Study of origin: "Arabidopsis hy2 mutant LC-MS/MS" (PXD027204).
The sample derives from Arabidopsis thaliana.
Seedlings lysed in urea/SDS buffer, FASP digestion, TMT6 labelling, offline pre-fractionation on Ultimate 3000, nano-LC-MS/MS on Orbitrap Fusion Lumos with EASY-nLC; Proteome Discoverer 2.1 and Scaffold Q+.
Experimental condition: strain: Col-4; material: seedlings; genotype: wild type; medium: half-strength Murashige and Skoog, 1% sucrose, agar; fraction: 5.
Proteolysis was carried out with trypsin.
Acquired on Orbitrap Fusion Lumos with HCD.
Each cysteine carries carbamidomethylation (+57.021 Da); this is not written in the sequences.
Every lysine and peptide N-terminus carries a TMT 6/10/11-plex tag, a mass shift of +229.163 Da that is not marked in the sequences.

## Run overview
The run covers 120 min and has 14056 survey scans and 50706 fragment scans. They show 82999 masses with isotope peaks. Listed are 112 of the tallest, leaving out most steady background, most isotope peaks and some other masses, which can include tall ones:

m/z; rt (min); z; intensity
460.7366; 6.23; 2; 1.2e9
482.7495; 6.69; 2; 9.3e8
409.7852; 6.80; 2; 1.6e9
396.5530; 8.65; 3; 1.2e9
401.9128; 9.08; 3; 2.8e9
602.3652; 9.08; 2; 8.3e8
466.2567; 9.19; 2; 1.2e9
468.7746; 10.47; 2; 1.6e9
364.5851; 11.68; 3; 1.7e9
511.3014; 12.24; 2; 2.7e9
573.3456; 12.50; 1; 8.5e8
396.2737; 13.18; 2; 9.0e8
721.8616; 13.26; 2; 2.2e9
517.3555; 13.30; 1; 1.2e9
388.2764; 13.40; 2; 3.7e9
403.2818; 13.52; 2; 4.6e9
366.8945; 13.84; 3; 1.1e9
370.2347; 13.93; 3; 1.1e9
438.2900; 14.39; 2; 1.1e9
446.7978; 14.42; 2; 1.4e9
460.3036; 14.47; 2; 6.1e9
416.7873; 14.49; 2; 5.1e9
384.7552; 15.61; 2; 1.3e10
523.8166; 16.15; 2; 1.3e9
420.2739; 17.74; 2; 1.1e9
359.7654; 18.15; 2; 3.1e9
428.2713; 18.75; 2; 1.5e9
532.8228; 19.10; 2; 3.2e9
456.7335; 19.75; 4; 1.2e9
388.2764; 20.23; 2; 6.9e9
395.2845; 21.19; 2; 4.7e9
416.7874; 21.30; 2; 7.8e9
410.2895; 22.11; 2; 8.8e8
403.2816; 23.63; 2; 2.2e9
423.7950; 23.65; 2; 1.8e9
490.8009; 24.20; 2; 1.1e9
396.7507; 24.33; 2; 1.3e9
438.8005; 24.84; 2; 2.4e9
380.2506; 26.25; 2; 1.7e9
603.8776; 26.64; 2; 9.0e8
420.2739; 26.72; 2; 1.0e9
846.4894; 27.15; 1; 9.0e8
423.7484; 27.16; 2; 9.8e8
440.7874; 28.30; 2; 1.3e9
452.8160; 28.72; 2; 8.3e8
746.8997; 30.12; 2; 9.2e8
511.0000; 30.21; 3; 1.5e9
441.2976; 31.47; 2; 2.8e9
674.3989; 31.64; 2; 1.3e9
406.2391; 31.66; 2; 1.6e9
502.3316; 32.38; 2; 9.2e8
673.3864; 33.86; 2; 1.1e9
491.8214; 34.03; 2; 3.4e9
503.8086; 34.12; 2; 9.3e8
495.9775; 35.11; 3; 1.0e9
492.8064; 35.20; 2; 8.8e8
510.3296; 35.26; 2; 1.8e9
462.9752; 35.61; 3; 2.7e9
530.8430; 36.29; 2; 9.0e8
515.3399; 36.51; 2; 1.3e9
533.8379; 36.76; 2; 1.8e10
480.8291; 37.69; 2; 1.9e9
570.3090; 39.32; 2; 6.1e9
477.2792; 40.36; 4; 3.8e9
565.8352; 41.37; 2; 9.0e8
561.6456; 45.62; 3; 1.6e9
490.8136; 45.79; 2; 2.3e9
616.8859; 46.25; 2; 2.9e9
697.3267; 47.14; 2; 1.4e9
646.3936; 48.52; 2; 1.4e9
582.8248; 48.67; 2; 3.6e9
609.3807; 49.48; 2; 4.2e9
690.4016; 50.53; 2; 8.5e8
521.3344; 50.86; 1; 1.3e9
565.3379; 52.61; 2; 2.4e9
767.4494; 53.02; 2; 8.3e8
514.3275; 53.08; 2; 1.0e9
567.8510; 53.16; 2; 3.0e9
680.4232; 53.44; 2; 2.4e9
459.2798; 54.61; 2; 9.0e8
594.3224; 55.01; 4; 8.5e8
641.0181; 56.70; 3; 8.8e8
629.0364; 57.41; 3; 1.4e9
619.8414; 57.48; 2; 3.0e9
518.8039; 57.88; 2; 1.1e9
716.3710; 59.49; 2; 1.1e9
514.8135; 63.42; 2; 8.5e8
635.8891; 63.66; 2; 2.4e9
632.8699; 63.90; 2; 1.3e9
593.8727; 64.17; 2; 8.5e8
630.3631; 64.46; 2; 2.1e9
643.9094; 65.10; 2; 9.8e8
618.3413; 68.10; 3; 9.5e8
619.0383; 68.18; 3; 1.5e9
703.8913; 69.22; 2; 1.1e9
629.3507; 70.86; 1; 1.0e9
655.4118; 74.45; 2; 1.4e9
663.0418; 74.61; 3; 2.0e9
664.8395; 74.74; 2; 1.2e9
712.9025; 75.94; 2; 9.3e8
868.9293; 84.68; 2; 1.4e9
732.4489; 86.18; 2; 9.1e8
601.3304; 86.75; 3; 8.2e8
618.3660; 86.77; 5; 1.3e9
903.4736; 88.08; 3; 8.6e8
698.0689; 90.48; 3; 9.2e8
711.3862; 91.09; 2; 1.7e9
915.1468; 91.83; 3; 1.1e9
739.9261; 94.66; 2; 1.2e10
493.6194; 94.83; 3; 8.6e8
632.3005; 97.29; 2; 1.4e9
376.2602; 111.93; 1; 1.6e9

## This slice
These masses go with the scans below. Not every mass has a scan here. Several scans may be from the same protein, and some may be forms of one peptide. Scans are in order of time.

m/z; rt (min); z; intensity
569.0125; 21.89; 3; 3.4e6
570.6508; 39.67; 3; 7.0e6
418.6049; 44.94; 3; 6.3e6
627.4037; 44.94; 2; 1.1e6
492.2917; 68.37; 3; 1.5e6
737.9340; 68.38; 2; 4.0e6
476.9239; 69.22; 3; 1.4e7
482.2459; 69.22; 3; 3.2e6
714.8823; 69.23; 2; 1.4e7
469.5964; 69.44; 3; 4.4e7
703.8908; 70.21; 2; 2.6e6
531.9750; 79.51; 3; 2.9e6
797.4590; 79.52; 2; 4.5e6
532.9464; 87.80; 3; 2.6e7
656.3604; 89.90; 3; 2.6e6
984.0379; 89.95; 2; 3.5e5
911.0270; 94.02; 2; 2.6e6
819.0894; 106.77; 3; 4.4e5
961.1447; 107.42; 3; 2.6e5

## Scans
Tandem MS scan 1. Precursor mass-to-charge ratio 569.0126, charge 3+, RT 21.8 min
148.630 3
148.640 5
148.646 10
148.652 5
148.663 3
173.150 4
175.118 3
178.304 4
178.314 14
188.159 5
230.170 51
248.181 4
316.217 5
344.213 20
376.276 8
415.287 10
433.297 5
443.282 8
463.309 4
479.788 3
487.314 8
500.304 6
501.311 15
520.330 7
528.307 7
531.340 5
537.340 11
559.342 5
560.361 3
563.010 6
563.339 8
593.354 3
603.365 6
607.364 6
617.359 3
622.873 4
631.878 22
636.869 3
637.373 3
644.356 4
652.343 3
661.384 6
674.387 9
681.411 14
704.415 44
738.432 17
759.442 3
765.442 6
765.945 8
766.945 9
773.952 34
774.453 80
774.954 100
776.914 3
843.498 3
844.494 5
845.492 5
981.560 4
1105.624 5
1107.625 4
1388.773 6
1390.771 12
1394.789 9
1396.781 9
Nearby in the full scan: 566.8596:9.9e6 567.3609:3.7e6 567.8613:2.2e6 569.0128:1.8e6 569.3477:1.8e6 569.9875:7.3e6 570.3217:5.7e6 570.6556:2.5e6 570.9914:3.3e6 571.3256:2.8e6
Rank 1: NVGGSKPSSGK
Estimated probability: 0.99
What each peak is:
148.630 3 none
148.640 5 none
148.646 10 none
148.652 5 none
148.663 3 none
173.150 4 none
175.118 3 none
178.304 4 none
178.314 14 none
188.159 5 none
230.170 51 whole tag
248.181 4 none
316.217 5 a1+
344.213 20 b1+
376.276 8 y1+
415.287 10 a2+
433.297 5 y2+
443.282 8 b2+
463.309 4 none
479.788 3 none
487.314 8 none
500.304 6 b3+
501.311 15 b6++
520.330 7 y3+
528.307 7 none
531.340 5 y6++
537.340 11 none
559.342 5 int(GGSK)
560.361 3 none
563.010 6 parent-H2O+++
563.339 8 parent-NH3+++
593.354 3 b8++
603.365 6 y8++
607.364 6 y4+
617.359 3 none
622.873 4 y9-H2O++
631.878 22 y9++
636.869 3 b9++
637.373 3 b9++ M+1
644.356 4 b5+
652.343 3 none
661.384 6 none
674.387 9 none
681.411 14 y10++
704.415 44 y5+
738.432 17 none
759.442 3 none
765.442 6 none
765.945 8 none
766.945 9 none
773.952 34 none
774.453 80 none
774.954 100 none
776.914 3 none
843.498 3 none
844.494 5 none
845.492 5 none
981.560 4 none
1105.624 5 none
1107.625 4 none
1388.773 6 none
1390.771 12 none
1394.789 9 none
1396.781 9 none

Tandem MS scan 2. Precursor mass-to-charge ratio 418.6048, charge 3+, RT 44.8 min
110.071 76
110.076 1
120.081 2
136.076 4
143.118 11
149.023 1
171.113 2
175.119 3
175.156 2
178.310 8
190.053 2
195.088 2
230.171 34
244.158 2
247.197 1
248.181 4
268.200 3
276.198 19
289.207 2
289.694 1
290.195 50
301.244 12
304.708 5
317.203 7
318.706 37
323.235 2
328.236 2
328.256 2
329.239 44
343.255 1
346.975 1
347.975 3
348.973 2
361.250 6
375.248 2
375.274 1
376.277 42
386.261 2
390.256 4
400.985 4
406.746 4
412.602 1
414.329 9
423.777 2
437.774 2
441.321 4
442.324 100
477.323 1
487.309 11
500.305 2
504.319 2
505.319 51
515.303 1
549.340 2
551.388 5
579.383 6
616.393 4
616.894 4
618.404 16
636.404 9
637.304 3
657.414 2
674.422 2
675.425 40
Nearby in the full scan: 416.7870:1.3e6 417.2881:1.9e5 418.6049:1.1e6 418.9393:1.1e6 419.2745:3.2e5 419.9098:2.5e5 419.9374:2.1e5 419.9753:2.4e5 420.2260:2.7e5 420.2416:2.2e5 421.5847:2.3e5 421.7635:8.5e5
Rank 1: VLHGLEK
Estimated probability: 0.99
What each peak is:
110.071 76 immonium H
110.076 1 none
120.081 2 none
136.076 4 none
143.118 11 int(GL-CO)
149.023 1 none
171.113 2 int(GL)
175.119 3 none
175.156 2 none
178.310 8 none
190.053 2 none
195.088 2 int(HG)
230.171 34 whole tag
244.158 2 y2-H2O++
247.197 1 none
248.181 4 none
268.200 3 none
276.198 19 none
289.207 2 none
289.694 1 none
290.195 50 b3++
301.244 12 a1+
304.708 5 none
317.203 7 none
318.706 37 b4++
323.235 2 none
328.236 2 none
328.256 2 none
329.239 44 b1+
343.255 1 none
346.975 1 none
347.975 3 none
348.973 2 none
361.250 6 none
375.248 2 b5++
375.274 1 none
376.277 42 y1+
386.261 2 none
390.256 4 none
400.985 4 none
406.746 4 y5++
412.602 1 parent-H2O+++
414.329 9 a2+
423.777 2 none
437.774 2 none
441.321 4 none
442.324 100 b2+
477.323 1 none
487.309 11 y2-H2O+
500.305 2 none
504.319 2 none
505.319 51 y2+
515.303 1 none
549.340 2 none
551.388 5 a3+
579.383 6 b3+
616.393 4 none
616.894 4 none
618.404 16 y3+
636.404 9 b4+
637.304 3 none
657.414 2 y4-H2O+
674.422 2 none
675.425 40 y4+

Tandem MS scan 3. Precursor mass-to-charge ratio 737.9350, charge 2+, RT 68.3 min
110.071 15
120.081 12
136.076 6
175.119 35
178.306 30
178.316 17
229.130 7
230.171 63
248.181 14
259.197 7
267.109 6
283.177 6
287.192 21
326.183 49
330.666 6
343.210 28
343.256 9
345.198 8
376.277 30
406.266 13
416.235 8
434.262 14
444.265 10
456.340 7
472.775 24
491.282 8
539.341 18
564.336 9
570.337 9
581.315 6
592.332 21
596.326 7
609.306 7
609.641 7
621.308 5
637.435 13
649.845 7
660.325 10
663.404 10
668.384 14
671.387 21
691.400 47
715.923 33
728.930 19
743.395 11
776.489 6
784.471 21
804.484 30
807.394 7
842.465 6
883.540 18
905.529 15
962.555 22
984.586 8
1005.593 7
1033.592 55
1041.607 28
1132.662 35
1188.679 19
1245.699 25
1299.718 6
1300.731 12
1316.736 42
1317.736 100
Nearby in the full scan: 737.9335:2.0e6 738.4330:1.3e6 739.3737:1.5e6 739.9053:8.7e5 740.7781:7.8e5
Rank 1: GFGTVITGAVPAR
Estimated probability: 0.99
What each peak is:
110.071 15 none
120.081 12 immonium F
136.076 6 none
175.119 35 y1+
178.306 30 none
178.316 17 none
229.130 7 y2-NH3+
230.171 63 whole tag
248.181 14 none
259.197 7 a1+
267.109 6 none
283.177 6 none
287.192 21 b1+
326.183 49 y3-NH3+
330.666 6 none
343.210 28 y3+
343.256 9 none
345.198 8 none
376.277 30 none
406.266 13 a2+
416.235 8 none
434.262 14 b2+
444.265 10 none
456.340 7 none
472.775 24 none
491.282 8 b3+
539.341 18 none
564.336 9 a4+
570.337 9 y6+
581.315 6 none
592.332 21 b4+
596.326 7 none
609.306 7 none
609.641 7 none
621.308 5 none
637.435 13 none
649.845 7 none
660.325 10 none
663.404 10 a5+
668.384 14 none
671.387 21 y7+
691.400 47 b5+
715.923 33 none
728.930 19 parent-H2O++
743.395 11 none
776.489 6 a6+
784.471 21 y8+
804.484 30 b6+
807.394 7 none
842.465 6 none
883.540 18 y9+
905.529 15 b7+
962.555 22 b8+
984.586 8 y10+
1005.593 7 a9+
1033.592 55 b9+
1041.607 28 y11+
1132.662 35 b10+
1188.679 19 y12+
1245.699 25 none
1299.718 6 none
1300.731 12 none
1316.736 42 none
1317.736 100 none

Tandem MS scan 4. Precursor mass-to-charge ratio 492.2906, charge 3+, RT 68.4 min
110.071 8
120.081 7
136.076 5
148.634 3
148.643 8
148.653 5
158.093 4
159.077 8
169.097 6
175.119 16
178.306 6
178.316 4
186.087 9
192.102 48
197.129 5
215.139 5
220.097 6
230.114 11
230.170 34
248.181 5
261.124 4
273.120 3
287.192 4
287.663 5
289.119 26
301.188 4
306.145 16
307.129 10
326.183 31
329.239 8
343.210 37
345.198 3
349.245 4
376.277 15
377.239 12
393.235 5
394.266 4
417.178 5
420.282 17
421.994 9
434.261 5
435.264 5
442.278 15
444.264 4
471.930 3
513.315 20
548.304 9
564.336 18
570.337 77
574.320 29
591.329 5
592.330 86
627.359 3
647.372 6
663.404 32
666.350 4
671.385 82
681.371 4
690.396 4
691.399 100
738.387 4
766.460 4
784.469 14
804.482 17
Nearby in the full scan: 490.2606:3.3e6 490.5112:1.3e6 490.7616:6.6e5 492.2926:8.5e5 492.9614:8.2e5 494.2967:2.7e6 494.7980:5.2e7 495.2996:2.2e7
Same neutral mass as scan 3, in a different charge state and at about the same time. The peaks in common include scan 3's b4+, b5+, b6+, y1+, y3+, y6+, y7+ and y8+.
Rank 1: GFGTVITGAVPAR
Estimated probability: 0.99
What each peak is:
110.071 8 none
120.081 7 immonium F
136.076 5 none
148.634 3 none
148.643 8 none
148.653 5 none
158.093 4 y1-NH3+
159.077 8 int(GT)
169.097 6 int(PA)
175.119 16 y1+
178.306 6 none
178.316 4 none
186.087 9 none
192.102 48 none
197.129 5 int(VP)
215.139 5 int(IT)
220.097 6 none
230.114 11 int(TGA)
230.170 34 whole tag
248.181 5 none
261.124 4 none
273.120 3 none
287.192 4 b1+
287.663 5 none
289.119 26 none
301.188 4 none
306.145 16 int(FGT)
307.129 10 none
326.183 31 y3-NH3+
329.239 8 none
343.210 37 y3+
345.198 3 none
349.245 4 none
376.277 15 none
377.239 12 none
393.235 5 none
394.266 4 none
417.178 5 none
420.282 17 none
421.994 9 none
434.261 5 b2+
435.264 5 none
442.278 15 y4+
444.264 4 none
471.930 3 none
513.315 20 y5+
548.304 9 none
564.336 18 a4+
570.337 77 y6+
574.320 29 b4-H2O+
591.329 5 none
592.330 86 b4+
627.359 3 none
647.372 6 none
663.404 32 a5+
666.350 4 none
671.385 82 y7+
681.371 4 none
690.396 4 none
691.399 100 b5+
738.387 4 none
766.460 4 y8-H2O+
784.469 14 y8+
804.482 17 b6+

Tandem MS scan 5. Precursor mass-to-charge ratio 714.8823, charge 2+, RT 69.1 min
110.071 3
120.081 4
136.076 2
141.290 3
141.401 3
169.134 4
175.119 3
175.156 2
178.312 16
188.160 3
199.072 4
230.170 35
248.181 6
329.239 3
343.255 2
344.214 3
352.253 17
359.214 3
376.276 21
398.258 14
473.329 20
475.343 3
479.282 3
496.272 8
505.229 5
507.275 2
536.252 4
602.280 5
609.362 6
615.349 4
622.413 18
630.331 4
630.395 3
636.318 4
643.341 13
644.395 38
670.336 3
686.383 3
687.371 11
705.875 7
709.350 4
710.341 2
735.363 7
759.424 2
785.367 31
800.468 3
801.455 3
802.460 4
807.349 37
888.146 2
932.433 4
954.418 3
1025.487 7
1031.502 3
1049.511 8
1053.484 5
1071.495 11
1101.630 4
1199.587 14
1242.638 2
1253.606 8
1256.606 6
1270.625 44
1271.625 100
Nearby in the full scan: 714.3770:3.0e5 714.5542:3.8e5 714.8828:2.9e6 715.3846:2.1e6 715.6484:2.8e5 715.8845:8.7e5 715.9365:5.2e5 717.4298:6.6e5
Rank 1: GGYYDFVK with a sodium ion in place of a proton (+21.982 Da) (unlocalised)
Estimated probability: 0.90
What each peak is:
110.071 3 none
120.081 4 immonium F
136.076 2 immonium Y
141.290 3 none
141.401 3 none
169.134 4 none
175.119 3 none
175.156 2 none
178.312 16 none
188.160 3 none
199.072 4 none
230.170 35 whole tag
248.181 6 none
329.239 3 none
343.255 2 none
344.214 3 b2+
352.253 17 none
359.214 3 none
376.276 21 y1+
398.258 14 none
473.329 20 none
475.343 3 y2+
479.282 3 a3+
496.272 8 none
505.229 5 none
507.275 2 b3+
536.252 4 none
602.280 5 none
609.362 6 none
615.349 4 none
622.413 18 y3+
630.331 4 none
630.395 3 none
636.318 4 none
643.341 13 none
644.395 38 none
670.336 3 b4+
686.383 3 none
687.371 11 none
705.875 7 parent-H2O++
709.350 4 none
710.341 2 none
735.363 7 none
759.424 2 y4+
785.367 31 none
800.468 3 none
801.455 3 none
802.460 4 none
807.349 37 b5+
888.146 2 none
932.433 4 none
954.418 3 b6+
1025.487 7 a7+
1031.502 3 none
1049.511 8 none
1053.484 5 b7+
1071.495 11 none
1101.630 4 none
1199.587 14 none
1242.638 2 none
1253.606 8 none
1256.606 6 none
1270.625 44 none
1271.625 100 none

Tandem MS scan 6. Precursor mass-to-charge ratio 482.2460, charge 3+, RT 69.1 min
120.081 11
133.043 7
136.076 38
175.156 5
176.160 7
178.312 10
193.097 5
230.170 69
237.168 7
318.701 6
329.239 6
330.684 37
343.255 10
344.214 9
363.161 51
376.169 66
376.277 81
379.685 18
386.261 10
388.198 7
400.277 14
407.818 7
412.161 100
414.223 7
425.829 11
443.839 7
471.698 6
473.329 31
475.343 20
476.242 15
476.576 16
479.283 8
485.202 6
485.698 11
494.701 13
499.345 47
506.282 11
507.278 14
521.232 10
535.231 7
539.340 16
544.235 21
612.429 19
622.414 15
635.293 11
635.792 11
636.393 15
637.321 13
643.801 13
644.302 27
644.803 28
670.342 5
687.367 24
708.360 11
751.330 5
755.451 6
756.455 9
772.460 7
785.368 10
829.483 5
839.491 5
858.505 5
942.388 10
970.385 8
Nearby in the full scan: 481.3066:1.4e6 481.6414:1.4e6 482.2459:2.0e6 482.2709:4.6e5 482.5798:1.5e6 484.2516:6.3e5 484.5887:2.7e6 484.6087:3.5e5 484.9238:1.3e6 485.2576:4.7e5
Against scan 5, this peptide measures about 15.97 Da heavier. Recurring here: that scan's b2+, b3+, b4+, y1+, y2+ and y3+. Moved by the same mass: that scan's b6+ to 970.385.
Rank 1: GGYYDFVK with a calcium ion in place of two protons (+37.947 Da); the site is not settled
Estimated probability: 0.90
What each peak is:
120.081 11 immonium F
133.043 7 none
136.076 38 immonium Y
175.156 5 none
176.160 7 none
178.312 10 none
193.097 5 none
230.170 69 whole tag
237.168 7 none
318.701 6 none
329.239 6 none
330.684 37 none
343.255 10 none
344.214 9 b2+
363.161 51 none
376.169 66 none
376.277 81 y1+
379.685 18 y4-NH3++
386.261 10 none
388.198 7 y4++
400.277 14 none
407.818 7 none
412.161 100 none
414.223 7 none
425.829 11 none
443.839 7 none
471.698 6 none
473.329 31 none
475.343 20 y2+
476.242 15 parent-H2O+++
476.576 16 parent-H2O+++ M+1
479.283 8 a3+
485.202 6 none
485.698 11 none
494.701 13 none
499.345 47 none
506.282 11 none
507.278 14 b3+
521.232 10 none
535.231 7 none
539.340 16 none
544.235 21 none
612.429 19 none
622.414 15 y3+
635.293 11 none
635.792 11 none
636.393 15 none
637.321 13 none
643.801 13 none
644.302 27 none
644.803 28 none
670.342 5 b4+
687.367 24 none
708.360 11 none
751.330 5 none
755.451 6 none
756.455 9 none
772.460 7 none
785.368 10 none
829.483 5 none
839.491 5 none
858.505 5 none
942.388 10 a6+
970.385 8 b6+

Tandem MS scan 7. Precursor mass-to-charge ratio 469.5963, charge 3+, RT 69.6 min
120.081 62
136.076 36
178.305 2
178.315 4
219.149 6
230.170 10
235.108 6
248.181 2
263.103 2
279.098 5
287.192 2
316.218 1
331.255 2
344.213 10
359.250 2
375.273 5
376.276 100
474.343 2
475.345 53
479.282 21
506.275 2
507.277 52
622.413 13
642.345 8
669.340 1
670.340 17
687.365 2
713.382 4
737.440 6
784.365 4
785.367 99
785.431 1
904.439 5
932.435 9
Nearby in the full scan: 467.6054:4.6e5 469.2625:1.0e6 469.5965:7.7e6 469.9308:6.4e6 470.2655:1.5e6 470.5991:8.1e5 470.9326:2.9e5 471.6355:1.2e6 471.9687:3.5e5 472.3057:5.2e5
Against scan 5, this peptide measures about 21.98 Da lighter. Recurring here: that scan's b2+, b3+, b4+, y1+, y2+ and y3+. Shifted by that mass: that scan's b5+ to 785.367, b6+ to 932.435, y4+ to 737.440.
Rank 1: GGYYDFVK
Estimated probability: 0.99
What each peak is:
120.081 62 immonium F
136.076 36 immonium Y
178.305 2 none
178.315 4 none
219.149 6 none
230.170 10 whole tag
235.108 6 int(DF-CO)
248.181 2 none
263.103 2 int(DF)
279.098 5 int(YD)
287.192 2 b1+
316.218 1 a2+
331.255 2 none
344.213 10 b2+
359.250 2 y1-NH3+
375.273 5 none
376.276 100 y1+
474.343 2 none
475.345 53 y2+
479.282 21 a3+
506.275 2 none
507.277 52 b3+
622.413 13 y3+
642.345 8 a4+
669.340 1 none
670.340 17 b4+
687.365 2 none
713.382 4 none
737.440 6 y4+
784.365 4 none
785.367 99 b5+
785.431 1 none
904.439 5 a6+
932.435 9 b6+

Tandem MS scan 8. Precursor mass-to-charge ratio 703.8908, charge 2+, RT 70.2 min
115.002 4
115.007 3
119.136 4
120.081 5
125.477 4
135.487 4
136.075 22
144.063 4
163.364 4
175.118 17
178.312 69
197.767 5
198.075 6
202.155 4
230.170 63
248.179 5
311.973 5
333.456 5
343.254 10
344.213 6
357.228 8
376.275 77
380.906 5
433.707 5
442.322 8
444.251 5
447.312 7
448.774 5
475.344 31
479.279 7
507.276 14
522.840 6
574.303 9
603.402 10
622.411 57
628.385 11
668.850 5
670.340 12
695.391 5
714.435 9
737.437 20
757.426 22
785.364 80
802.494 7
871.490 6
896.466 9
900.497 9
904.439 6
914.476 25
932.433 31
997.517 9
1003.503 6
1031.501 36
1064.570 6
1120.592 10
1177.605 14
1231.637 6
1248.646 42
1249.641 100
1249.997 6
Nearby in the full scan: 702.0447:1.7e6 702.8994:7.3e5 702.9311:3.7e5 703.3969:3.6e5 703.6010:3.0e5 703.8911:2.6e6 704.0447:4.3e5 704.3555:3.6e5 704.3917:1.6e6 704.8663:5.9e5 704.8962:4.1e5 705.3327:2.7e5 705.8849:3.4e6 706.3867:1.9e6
Same neutral mass as scan 7, in a different charge state. The peaks in common include scan 7's b3+, b4+, b5+, b6+, y1+, y2+, y3+ and y4+.
Rank 1: GGYYDFVK
Estimated probability: 0.99
What each peak is:
115.002 4 none
115.007 3 none
119.136 4 none
120.081 5 immonium F
125.477 4 none
135.487 4 none
136.075 22 immonium Y
144.063 4 none
163.364 4 none
175.118 17 none
178.312 69 none
197.767 5 none
198.075 6 none
202.155 4 none
230.170 63 whole tag
248.179 5 none
311.973 5 none
333.456 5 none
343.254 10 none
344.213 6 b2+
357.228 8 none
376.275 77 y1+
380.906 5 none
433.707 5 none
442.322 8 none
444.251 5 none
447.312 7 none
448.774 5 none
475.344 31 y2+
479.279 7 a3+
507.276 14 b3+
522.840 6 none
574.303 9 none
603.402 10 none
622.411 57 y3+
628.385 11 none
668.850 5 none
670.340 12 b4+
695.391 5 none
714.435 9 none
737.437 20 y4+
757.426 22 none
785.364 80 b5+
802.494 7 none
871.490 6 none
896.466 9 none
900.497 9 y5+
904.439 6 a6+
914.476 25 none
932.433 31 b6+
997.517 9 none
1003.503 6 a7+
1031.501 36 b7+
1064.570 6 none
1120.592 10 y7+
1177.605 14 none
1231.637 6 none
1248.646 42 none
1249.641 100 none
1249.997 6 none

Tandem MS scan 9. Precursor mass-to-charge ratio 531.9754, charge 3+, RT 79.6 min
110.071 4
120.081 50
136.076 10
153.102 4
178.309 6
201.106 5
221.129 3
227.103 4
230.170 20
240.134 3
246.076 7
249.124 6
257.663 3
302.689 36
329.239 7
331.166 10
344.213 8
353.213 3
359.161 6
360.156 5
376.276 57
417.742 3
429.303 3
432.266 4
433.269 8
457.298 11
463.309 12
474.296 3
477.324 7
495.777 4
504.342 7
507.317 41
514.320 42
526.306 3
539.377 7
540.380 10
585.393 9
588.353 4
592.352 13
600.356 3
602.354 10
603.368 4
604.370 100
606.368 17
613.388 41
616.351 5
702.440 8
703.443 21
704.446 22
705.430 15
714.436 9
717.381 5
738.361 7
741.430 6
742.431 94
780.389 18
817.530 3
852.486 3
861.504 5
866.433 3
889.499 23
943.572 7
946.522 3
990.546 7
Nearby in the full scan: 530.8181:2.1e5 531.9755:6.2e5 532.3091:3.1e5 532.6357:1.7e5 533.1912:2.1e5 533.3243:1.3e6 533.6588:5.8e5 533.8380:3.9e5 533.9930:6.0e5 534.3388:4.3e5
Rank 1: NLGVEFTPMK
Estimated probability: 0.99
What each peak is:
110.071 4 none
120.081 50 immonium F
136.076 10 none
153.102 4 none
178.309 6 none
201.106 5 none
221.129 3 int(FT-CO)
227.103 4 none
230.170 20 whole tag
240.134 3 none
246.076 7 none
249.124 6 int(FT)
257.663 3 none
302.689 36 y3++
329.239 7 none
331.166 10 none
344.213 8 b1+
353.213 3 y4++
359.161 6 none
360.156 5 none
376.276 57 y1+
417.742 3 y5-H2O++
429.303 3 a2+
432.266 4 none
433.269 8 none
457.298 11 b2+
463.309 12 none
474.296 3 none
477.324 7 none
495.777 4 none
504.342 7 none
507.317 41 y2+
514.320 42 b3+
526.306 3 none
539.377 7 none
540.380 10 none
585.393 9 a4+
588.353 4 none
592.352 13 none
600.356 3 none
602.354 10 none
603.368 4 none
604.370 100 y3+
606.368 17 none
613.388 41 b4+
616.351 5 none
702.440 8 none
703.443 21 none
704.446 22 none
705.430 15 none
714.436 9 a5+
717.381 5 none
738.361 7 none
741.430 6 none
742.431 94 b5+
780.389 18 none
817.530 3 none
852.486 3 y5+
861.504 5 a6+
866.433 3 none
889.499 23 b6+
943.572 7 none
946.522 3 none
990.546 7 b7+

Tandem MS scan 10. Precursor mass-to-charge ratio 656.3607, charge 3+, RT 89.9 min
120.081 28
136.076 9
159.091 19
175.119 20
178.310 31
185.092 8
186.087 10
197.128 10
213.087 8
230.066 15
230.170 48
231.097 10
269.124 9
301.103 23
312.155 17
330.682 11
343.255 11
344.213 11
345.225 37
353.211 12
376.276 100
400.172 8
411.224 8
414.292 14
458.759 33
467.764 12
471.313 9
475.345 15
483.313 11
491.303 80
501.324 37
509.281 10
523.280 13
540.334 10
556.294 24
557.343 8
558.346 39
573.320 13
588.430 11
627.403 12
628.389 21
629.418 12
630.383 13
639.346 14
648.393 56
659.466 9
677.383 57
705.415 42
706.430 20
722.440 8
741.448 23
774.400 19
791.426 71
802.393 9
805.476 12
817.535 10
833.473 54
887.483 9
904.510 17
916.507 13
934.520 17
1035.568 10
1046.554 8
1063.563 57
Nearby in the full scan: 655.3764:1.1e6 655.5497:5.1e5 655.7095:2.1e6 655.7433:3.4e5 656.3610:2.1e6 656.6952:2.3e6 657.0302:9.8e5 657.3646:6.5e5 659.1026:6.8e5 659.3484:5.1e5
Rank 1: IASFGQTEINWDK
Estimated probability: 0.99
What each peak is:
120.081 28 immonium F
136.076 9 none
159.091 19 immonium W
175.119 20 none
178.310 31 none
185.092 8 none
186.087 10 int(GQ)
197.128 10 none
213.087 8 int(TE-H2O)
230.066 15 none
230.170 48 whole tag
231.097 10 int(TE)
269.124 9 none
301.103 23 none
312.155 17 none
330.682 11 y3-NH3++
343.255 11 b1+
344.213 11 none
345.225 37 none
353.211 12 none
376.276 100 y1+
400.172 8 none
411.224 8 none
414.292 14 b2+
458.759 33 none
467.764 12 none
471.313 9 none
475.345 15 none
483.313 11 b3-H2O+
491.303 80 y2+
501.324 37 b3+
509.281 10 none
523.280 13 none
540.334 10 none
556.294 24 none
557.343 8 none
558.346 39 none
573.320 13 none
588.430 11 none
627.403 12 none
628.389 21 none
629.418 12 none
630.383 13 b4-H2O+
639.346 14 none
648.393 56 b4+
659.466 9 none
677.383 57 y3+
705.415 42 b5+
706.430 20 none
722.440 8 none
741.448 23 none
774.400 19 y4-NH3+
791.426 71 y4+
802.393 9 none
805.476 12 a6+
817.535 10 none
833.473 54 b6+
887.483 9 y5-NH3+
904.510 17 y5+
916.507 13 b7-H2O+
934.520 17 b7+
1035.568 10 a8+
1046.554 8 none
1063.563 57 b8+

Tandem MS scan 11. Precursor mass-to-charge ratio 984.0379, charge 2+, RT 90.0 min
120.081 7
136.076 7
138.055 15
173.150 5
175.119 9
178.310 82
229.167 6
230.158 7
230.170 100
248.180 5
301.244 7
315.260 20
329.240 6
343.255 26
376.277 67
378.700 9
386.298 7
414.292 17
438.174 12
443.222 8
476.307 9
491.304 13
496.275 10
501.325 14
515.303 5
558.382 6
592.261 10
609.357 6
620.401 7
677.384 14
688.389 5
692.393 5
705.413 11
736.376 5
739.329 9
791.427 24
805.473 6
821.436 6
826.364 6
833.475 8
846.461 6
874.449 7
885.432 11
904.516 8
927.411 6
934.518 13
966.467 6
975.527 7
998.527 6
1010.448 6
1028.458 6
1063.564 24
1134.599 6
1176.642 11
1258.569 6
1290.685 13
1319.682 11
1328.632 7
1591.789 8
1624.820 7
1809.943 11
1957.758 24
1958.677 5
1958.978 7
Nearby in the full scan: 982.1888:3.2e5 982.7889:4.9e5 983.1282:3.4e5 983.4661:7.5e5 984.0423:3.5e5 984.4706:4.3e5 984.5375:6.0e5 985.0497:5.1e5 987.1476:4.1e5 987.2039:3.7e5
The same neutral mass as scan 10, at another charge and at about the same time. The peaks in common include that scan's b6+, b7+, b8+, y1+, y2+, y3+, y4+ and y5+.
Rank 1: IASFGQTEINWDK
Estimated probability: 0.99
What each peak is:
120.081 7 immonium F
136.076 7 none
138.055 15 none
173.150 5 none
175.119 9 none
178.310 82 none
229.167 6 none
230.158 7 none
230.170 100 whole tag
248.180 5 none
301.244 7 none
315.260 20 a1+
329.240 6 none
343.255 26 b1+
376.277 67 y1+
378.700 9 none
386.298 7 a2+
414.292 17 b2+
438.174 12 none
443.222 8 none
476.307 9 none
491.304 13 y2+
496.275 10 none
501.325 14 b3+
515.303 5 none
558.382 6 none
592.261 10 none
609.357 6 none
620.401 7 none
677.384 14 y3+
688.389 5 none
692.393 5 none
705.413 11 b5+
736.376 5 none
739.329 9 none
791.427 24 y4+
805.473 6 a6+
821.436 6 none
826.364 6 none
833.475 8 b6+
846.461 6 none
874.449 7 none
885.432 11 none
904.516 8 y5+
927.411 6 none
934.518 13 b7+
966.467 6 none
975.527 7 parent-NH3++
998.527 6 none
1010.448 6 none
1028.458 6 none
1063.564 24 b8+
1134.599 6 y7+
1176.642 11 b9+
1258.569 6 none
1290.685 13 b10+
1319.682 11 y9+
1328.632 7 none
1591.789 8 b12+
1624.820 7 y12+
1809.943 11 none
1957.758 24 none
1958.677 5 none
1958.978 7 none
Probable co-eluting peptide: HEIM[Oxidation]EIQSNYESQFTEYANAAAR, 3+, precursor 983.13. Ions: y1+ at 175.119, b2+ at 496.275, b3+ at 609.357, y7+ at 736.376, b5+ at 885.432, y9+ at 966.467, y12+ at 1328.632

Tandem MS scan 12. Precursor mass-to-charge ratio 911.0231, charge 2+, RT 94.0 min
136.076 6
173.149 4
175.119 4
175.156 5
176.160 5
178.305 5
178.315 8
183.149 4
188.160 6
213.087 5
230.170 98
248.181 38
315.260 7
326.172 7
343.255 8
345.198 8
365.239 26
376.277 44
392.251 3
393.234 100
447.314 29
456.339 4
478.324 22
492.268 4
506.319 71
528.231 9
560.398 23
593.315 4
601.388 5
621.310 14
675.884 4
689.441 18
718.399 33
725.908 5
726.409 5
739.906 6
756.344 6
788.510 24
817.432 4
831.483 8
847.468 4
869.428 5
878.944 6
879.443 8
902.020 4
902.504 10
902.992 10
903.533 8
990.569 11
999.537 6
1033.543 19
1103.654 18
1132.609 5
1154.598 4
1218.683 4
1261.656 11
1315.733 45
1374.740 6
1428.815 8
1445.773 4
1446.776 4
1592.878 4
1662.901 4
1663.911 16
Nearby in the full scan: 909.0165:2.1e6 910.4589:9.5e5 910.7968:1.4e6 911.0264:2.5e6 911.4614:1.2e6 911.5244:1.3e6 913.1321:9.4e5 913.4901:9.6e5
Rank 1: ILAENAAWEFAK
Estimated probability: 0.50
What each peak is:
136.076 6 none
173.149 4 none
175.119 4 none
175.156 5 none
176.160 5 none
178.305 5 none
178.315 8 none
183.149 4 none
188.160 6 none
213.087 5 none
230.170 98 whole tag
248.181 38 none
315.260 7 a1+
326.172 7 none
343.255 8 b1+
345.198 8 none
365.239 26 none
376.277 44 y1+
392.251 3 none
393.234 100 none
447.314 29 y2+
456.339 4 b2+
478.324 22 none
492.268 4 none
506.319 71 none
528.231 9 none
560.398 23 none
593.315 4 none
601.388 5 none
621.310 14 none
675.884 4 none
689.441 18 none
718.399 33 none
725.908 5 none
726.409 5 none
739.906 6 none
756.344 6 none
788.510 24 none
817.432 4 none
831.483 8 none
847.468 4 none
869.428 5 none
878.944 6 none
879.443 8 none
902.020 4 parent-H2O++
902.504 10 parent-NH3++
902.992 10 none
903.533 8 none
990.569 11 none
999.537 6 none
1033.543 19 none
1103.654 18 none
1132.609 5 none
1154.598 4 none
1218.683 4 none
1261.656 11 none
1315.733 45 none
1374.740 6 b10+
1428.815 8 none
1445.773 4 b11+
1446.776 4 b11+ M+1
1592.878 4 none
1662.901 4 none
1663.911 16 none

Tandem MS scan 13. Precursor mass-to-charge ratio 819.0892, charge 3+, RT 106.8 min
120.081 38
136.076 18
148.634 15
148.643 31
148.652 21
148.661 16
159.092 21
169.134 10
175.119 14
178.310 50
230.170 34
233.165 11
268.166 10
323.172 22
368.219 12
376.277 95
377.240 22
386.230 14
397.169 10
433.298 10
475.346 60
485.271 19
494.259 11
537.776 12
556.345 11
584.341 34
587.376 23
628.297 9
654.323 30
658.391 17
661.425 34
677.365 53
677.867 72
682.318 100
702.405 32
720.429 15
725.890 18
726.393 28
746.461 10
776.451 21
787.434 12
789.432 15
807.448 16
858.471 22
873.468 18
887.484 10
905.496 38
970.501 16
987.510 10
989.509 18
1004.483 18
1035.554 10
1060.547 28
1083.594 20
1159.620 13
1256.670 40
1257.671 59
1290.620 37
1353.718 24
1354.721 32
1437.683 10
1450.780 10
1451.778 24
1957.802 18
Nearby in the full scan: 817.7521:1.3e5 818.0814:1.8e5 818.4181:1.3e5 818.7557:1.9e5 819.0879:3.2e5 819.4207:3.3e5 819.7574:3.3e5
Rank 1: FPLDGNNSTDFIEDWVK
Estimated probability: 0.99
What each peak is:
120.081 38 immonium F
136.076 18 none
148.634 15 none
148.643 31 none
148.652 21 none
148.661 16 none
159.092 21 immonium W
169.134 10 none
175.119 14 none
178.310 50 none
230.170 34 whole tag
233.165 11 none
268.166 10 none
323.172 22 none
368.219 12 none
376.277 95 y1+
377.240 22 b1+
386.230 14 none
397.169 10 none
433.298 10 none
475.346 60 y2+
485.271 19 none
494.259 11 none
537.776 12 none
556.345 11 none
584.341 34 none
587.376 23 b3+
628.297 9 none
654.323 30 none
658.391 17 none
661.425 34 y3+
677.365 53 none
677.867 72 none
682.318 100 none
702.405 32 b4+
720.429 15 none
725.890 18 none
726.393 28 none
746.461 10 none
776.451 21 y4+
787.434 12 none
789.432 15 none
807.448 16 none
858.471 22 none
873.468 18 b6+
887.484 10 y5-H2O+
905.496 38 y5+
970.501 16 none
987.510 10 b7+
989.509 18 none
1004.483 18 none
1035.554 10 none
1060.547 28 none
1083.594 20 none
1159.620 13 none
1256.670 40 none
1257.671 59 none
1290.620 37 b10+
1353.718 24 none
1354.721 32 none
1437.683 10 b11+
1450.780 10 none
1451.778 24 none
1957.802 18 none

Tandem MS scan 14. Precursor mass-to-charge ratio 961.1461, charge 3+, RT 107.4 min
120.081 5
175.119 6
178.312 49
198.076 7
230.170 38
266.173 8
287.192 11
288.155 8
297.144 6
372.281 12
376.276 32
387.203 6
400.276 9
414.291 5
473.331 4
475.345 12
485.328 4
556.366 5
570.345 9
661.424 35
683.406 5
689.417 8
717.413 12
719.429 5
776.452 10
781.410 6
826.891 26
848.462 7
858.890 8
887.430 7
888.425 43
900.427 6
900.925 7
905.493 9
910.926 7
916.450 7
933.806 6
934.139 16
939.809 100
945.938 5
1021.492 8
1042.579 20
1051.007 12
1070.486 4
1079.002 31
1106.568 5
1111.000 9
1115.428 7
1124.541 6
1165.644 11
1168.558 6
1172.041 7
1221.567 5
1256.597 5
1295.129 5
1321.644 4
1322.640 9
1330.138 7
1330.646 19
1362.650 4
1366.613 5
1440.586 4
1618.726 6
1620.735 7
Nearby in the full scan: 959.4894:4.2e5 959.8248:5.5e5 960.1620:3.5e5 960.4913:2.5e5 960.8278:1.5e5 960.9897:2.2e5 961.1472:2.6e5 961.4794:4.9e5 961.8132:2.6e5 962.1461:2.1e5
Compared with scan 13, this peptide measures about 426.17 Da heavier. The peaks in common include scan 13's y1+, y2+, y3+, y4+ and y5+.
Rank 1: GLM[Oxidation]SFPLDGNNSTDFIEDWVK with a sodium ion in place of a proton (+21.982 Da); the site is not settled
Estimated probability: 0.90
What each peak is:
120.081 5 immonium F
175.119 6 none
178.312 49 none
198.076 7 none
230.170 38 whole tag
266.173 8 none
287.192 11 b1+
288.155 8 none
297.144 6 none
372.281 12 a2+
376.276 32 y1+
387.203 6 none
400.276 9 b2+
414.291 5 none
473.331 4 none
475.345 12 y2+
485.328 4 none
556.366 5 none
570.345 9 b4-CH4SO+
661.424 35 y3+
683.406 5 none
689.417 8 none
717.413 12 b5-CH4SO+
719.429 5 none
776.452 10 y4+
781.410 6 b5+
826.891 26 none
848.462 7 none
858.890 8 none
887.430 7 none
888.425 43 y13++
900.427 6 none
900.925 7 none
905.493 9 y5+
910.926 7 none
916.450 7 none
933.806 6 none
934.139 16 none
939.809 100 parent-CH4SO+++
945.938 5 y14++
1021.492 8 none
1042.579 20 b8-CH4SO+
1051.007 12 y16++
1070.486 4 none
1079.002 31 none
1106.568 5 b8+
1111.000 9 none
1115.428 7 none
1124.541 6 y17++
1165.644 11 y7+
1168.558 6 none
1172.041 7 none
1221.567 5 none
1256.597 5 none
1295.129 5 none
1321.644 4 none
1322.640 9 none
1330.138 7 none
1330.646 19 none
1362.650 4 none
1366.613 5 none
1440.586 4 none
1618.726 6 none
1620.735 7 none

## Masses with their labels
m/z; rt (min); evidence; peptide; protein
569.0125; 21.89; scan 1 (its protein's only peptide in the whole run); NVGGSKPSSGK; JAL5 (rests on one peptide)
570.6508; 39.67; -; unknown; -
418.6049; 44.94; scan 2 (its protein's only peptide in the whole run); VLHGLEK; DOT2 (rests on one peptide)
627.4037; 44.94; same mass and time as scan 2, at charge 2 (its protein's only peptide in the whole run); VLHGLEK; DOT2 (rests on one peptide)
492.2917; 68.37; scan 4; GFGTVITGAVPAR; Putative mitochondrial carrier protein (Q9LFW2)
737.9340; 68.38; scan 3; GFGTVITGAVPAR; Putative mitochondrial carrier protein (Q9LFW2)
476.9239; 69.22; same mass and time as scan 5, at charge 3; GGYYDFVK with a sodium ion in place of a proton (+21.982 Da); the site is not settled; BCA1
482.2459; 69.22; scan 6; GGYYDFVK, carrying a calcium ion in place of two protons (+37.947 Da) at an undetermined site; BCA1
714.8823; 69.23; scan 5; GGYYDFVK + a sodium ion in place of a proton (+21.982 Da) (site open); BCA1
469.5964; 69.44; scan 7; GGYYDFVK; BCA1
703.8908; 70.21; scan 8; GGYYDFVK; BCA1
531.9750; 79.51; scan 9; NLGVEFTPMK; NAD(P)-binding Rossmann-fold superfamily protein (F4I0Z5)
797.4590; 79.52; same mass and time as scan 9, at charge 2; NLGVEFTPMK; NAD(P)-binding Rossmann-fold superfamily protein (F4I0Z5)
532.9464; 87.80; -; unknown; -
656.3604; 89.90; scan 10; IASFGQTEINWDK; Putative mitochondrial carrier protein (Q9LFW2)
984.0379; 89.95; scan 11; IASFGQTEINWDK; Putative mitochondrial carrier protein (Q9LFW2)
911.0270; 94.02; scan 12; ILAENAAWEFAK (only a guess); NAD(P)-binding Rossmann-fold superfamily protein (F4I0Z5), if the peptide is right
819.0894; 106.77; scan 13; FPLDGNNSTDFIEDWVK; BCA1 (or a close relative)
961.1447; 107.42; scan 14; GLM[Oxidation]SFPLDGNNSTDFIEDWVK and a sodium ion in place of a proton (+21.982 Da), position not fixed by the fragments; BCA1 (or a close relative)

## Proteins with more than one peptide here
- Scans 3, 4, 10 and 11: 2 peptides of Putative mitochondrial carrier protein (F14F8_20, Q9LFW2). These scans cover residues 9-21 and 83-95 of its 353 residues.
- Scans 5, 6, 7, 8, 13 and 14: 3 peptides of Beta carbonic anhydrase 1, chloroplastic (BCA1, P27140). These scans cover residues 235-255 and 311-318 of its 347 residues. 2 of the peptides could also come from a close relative.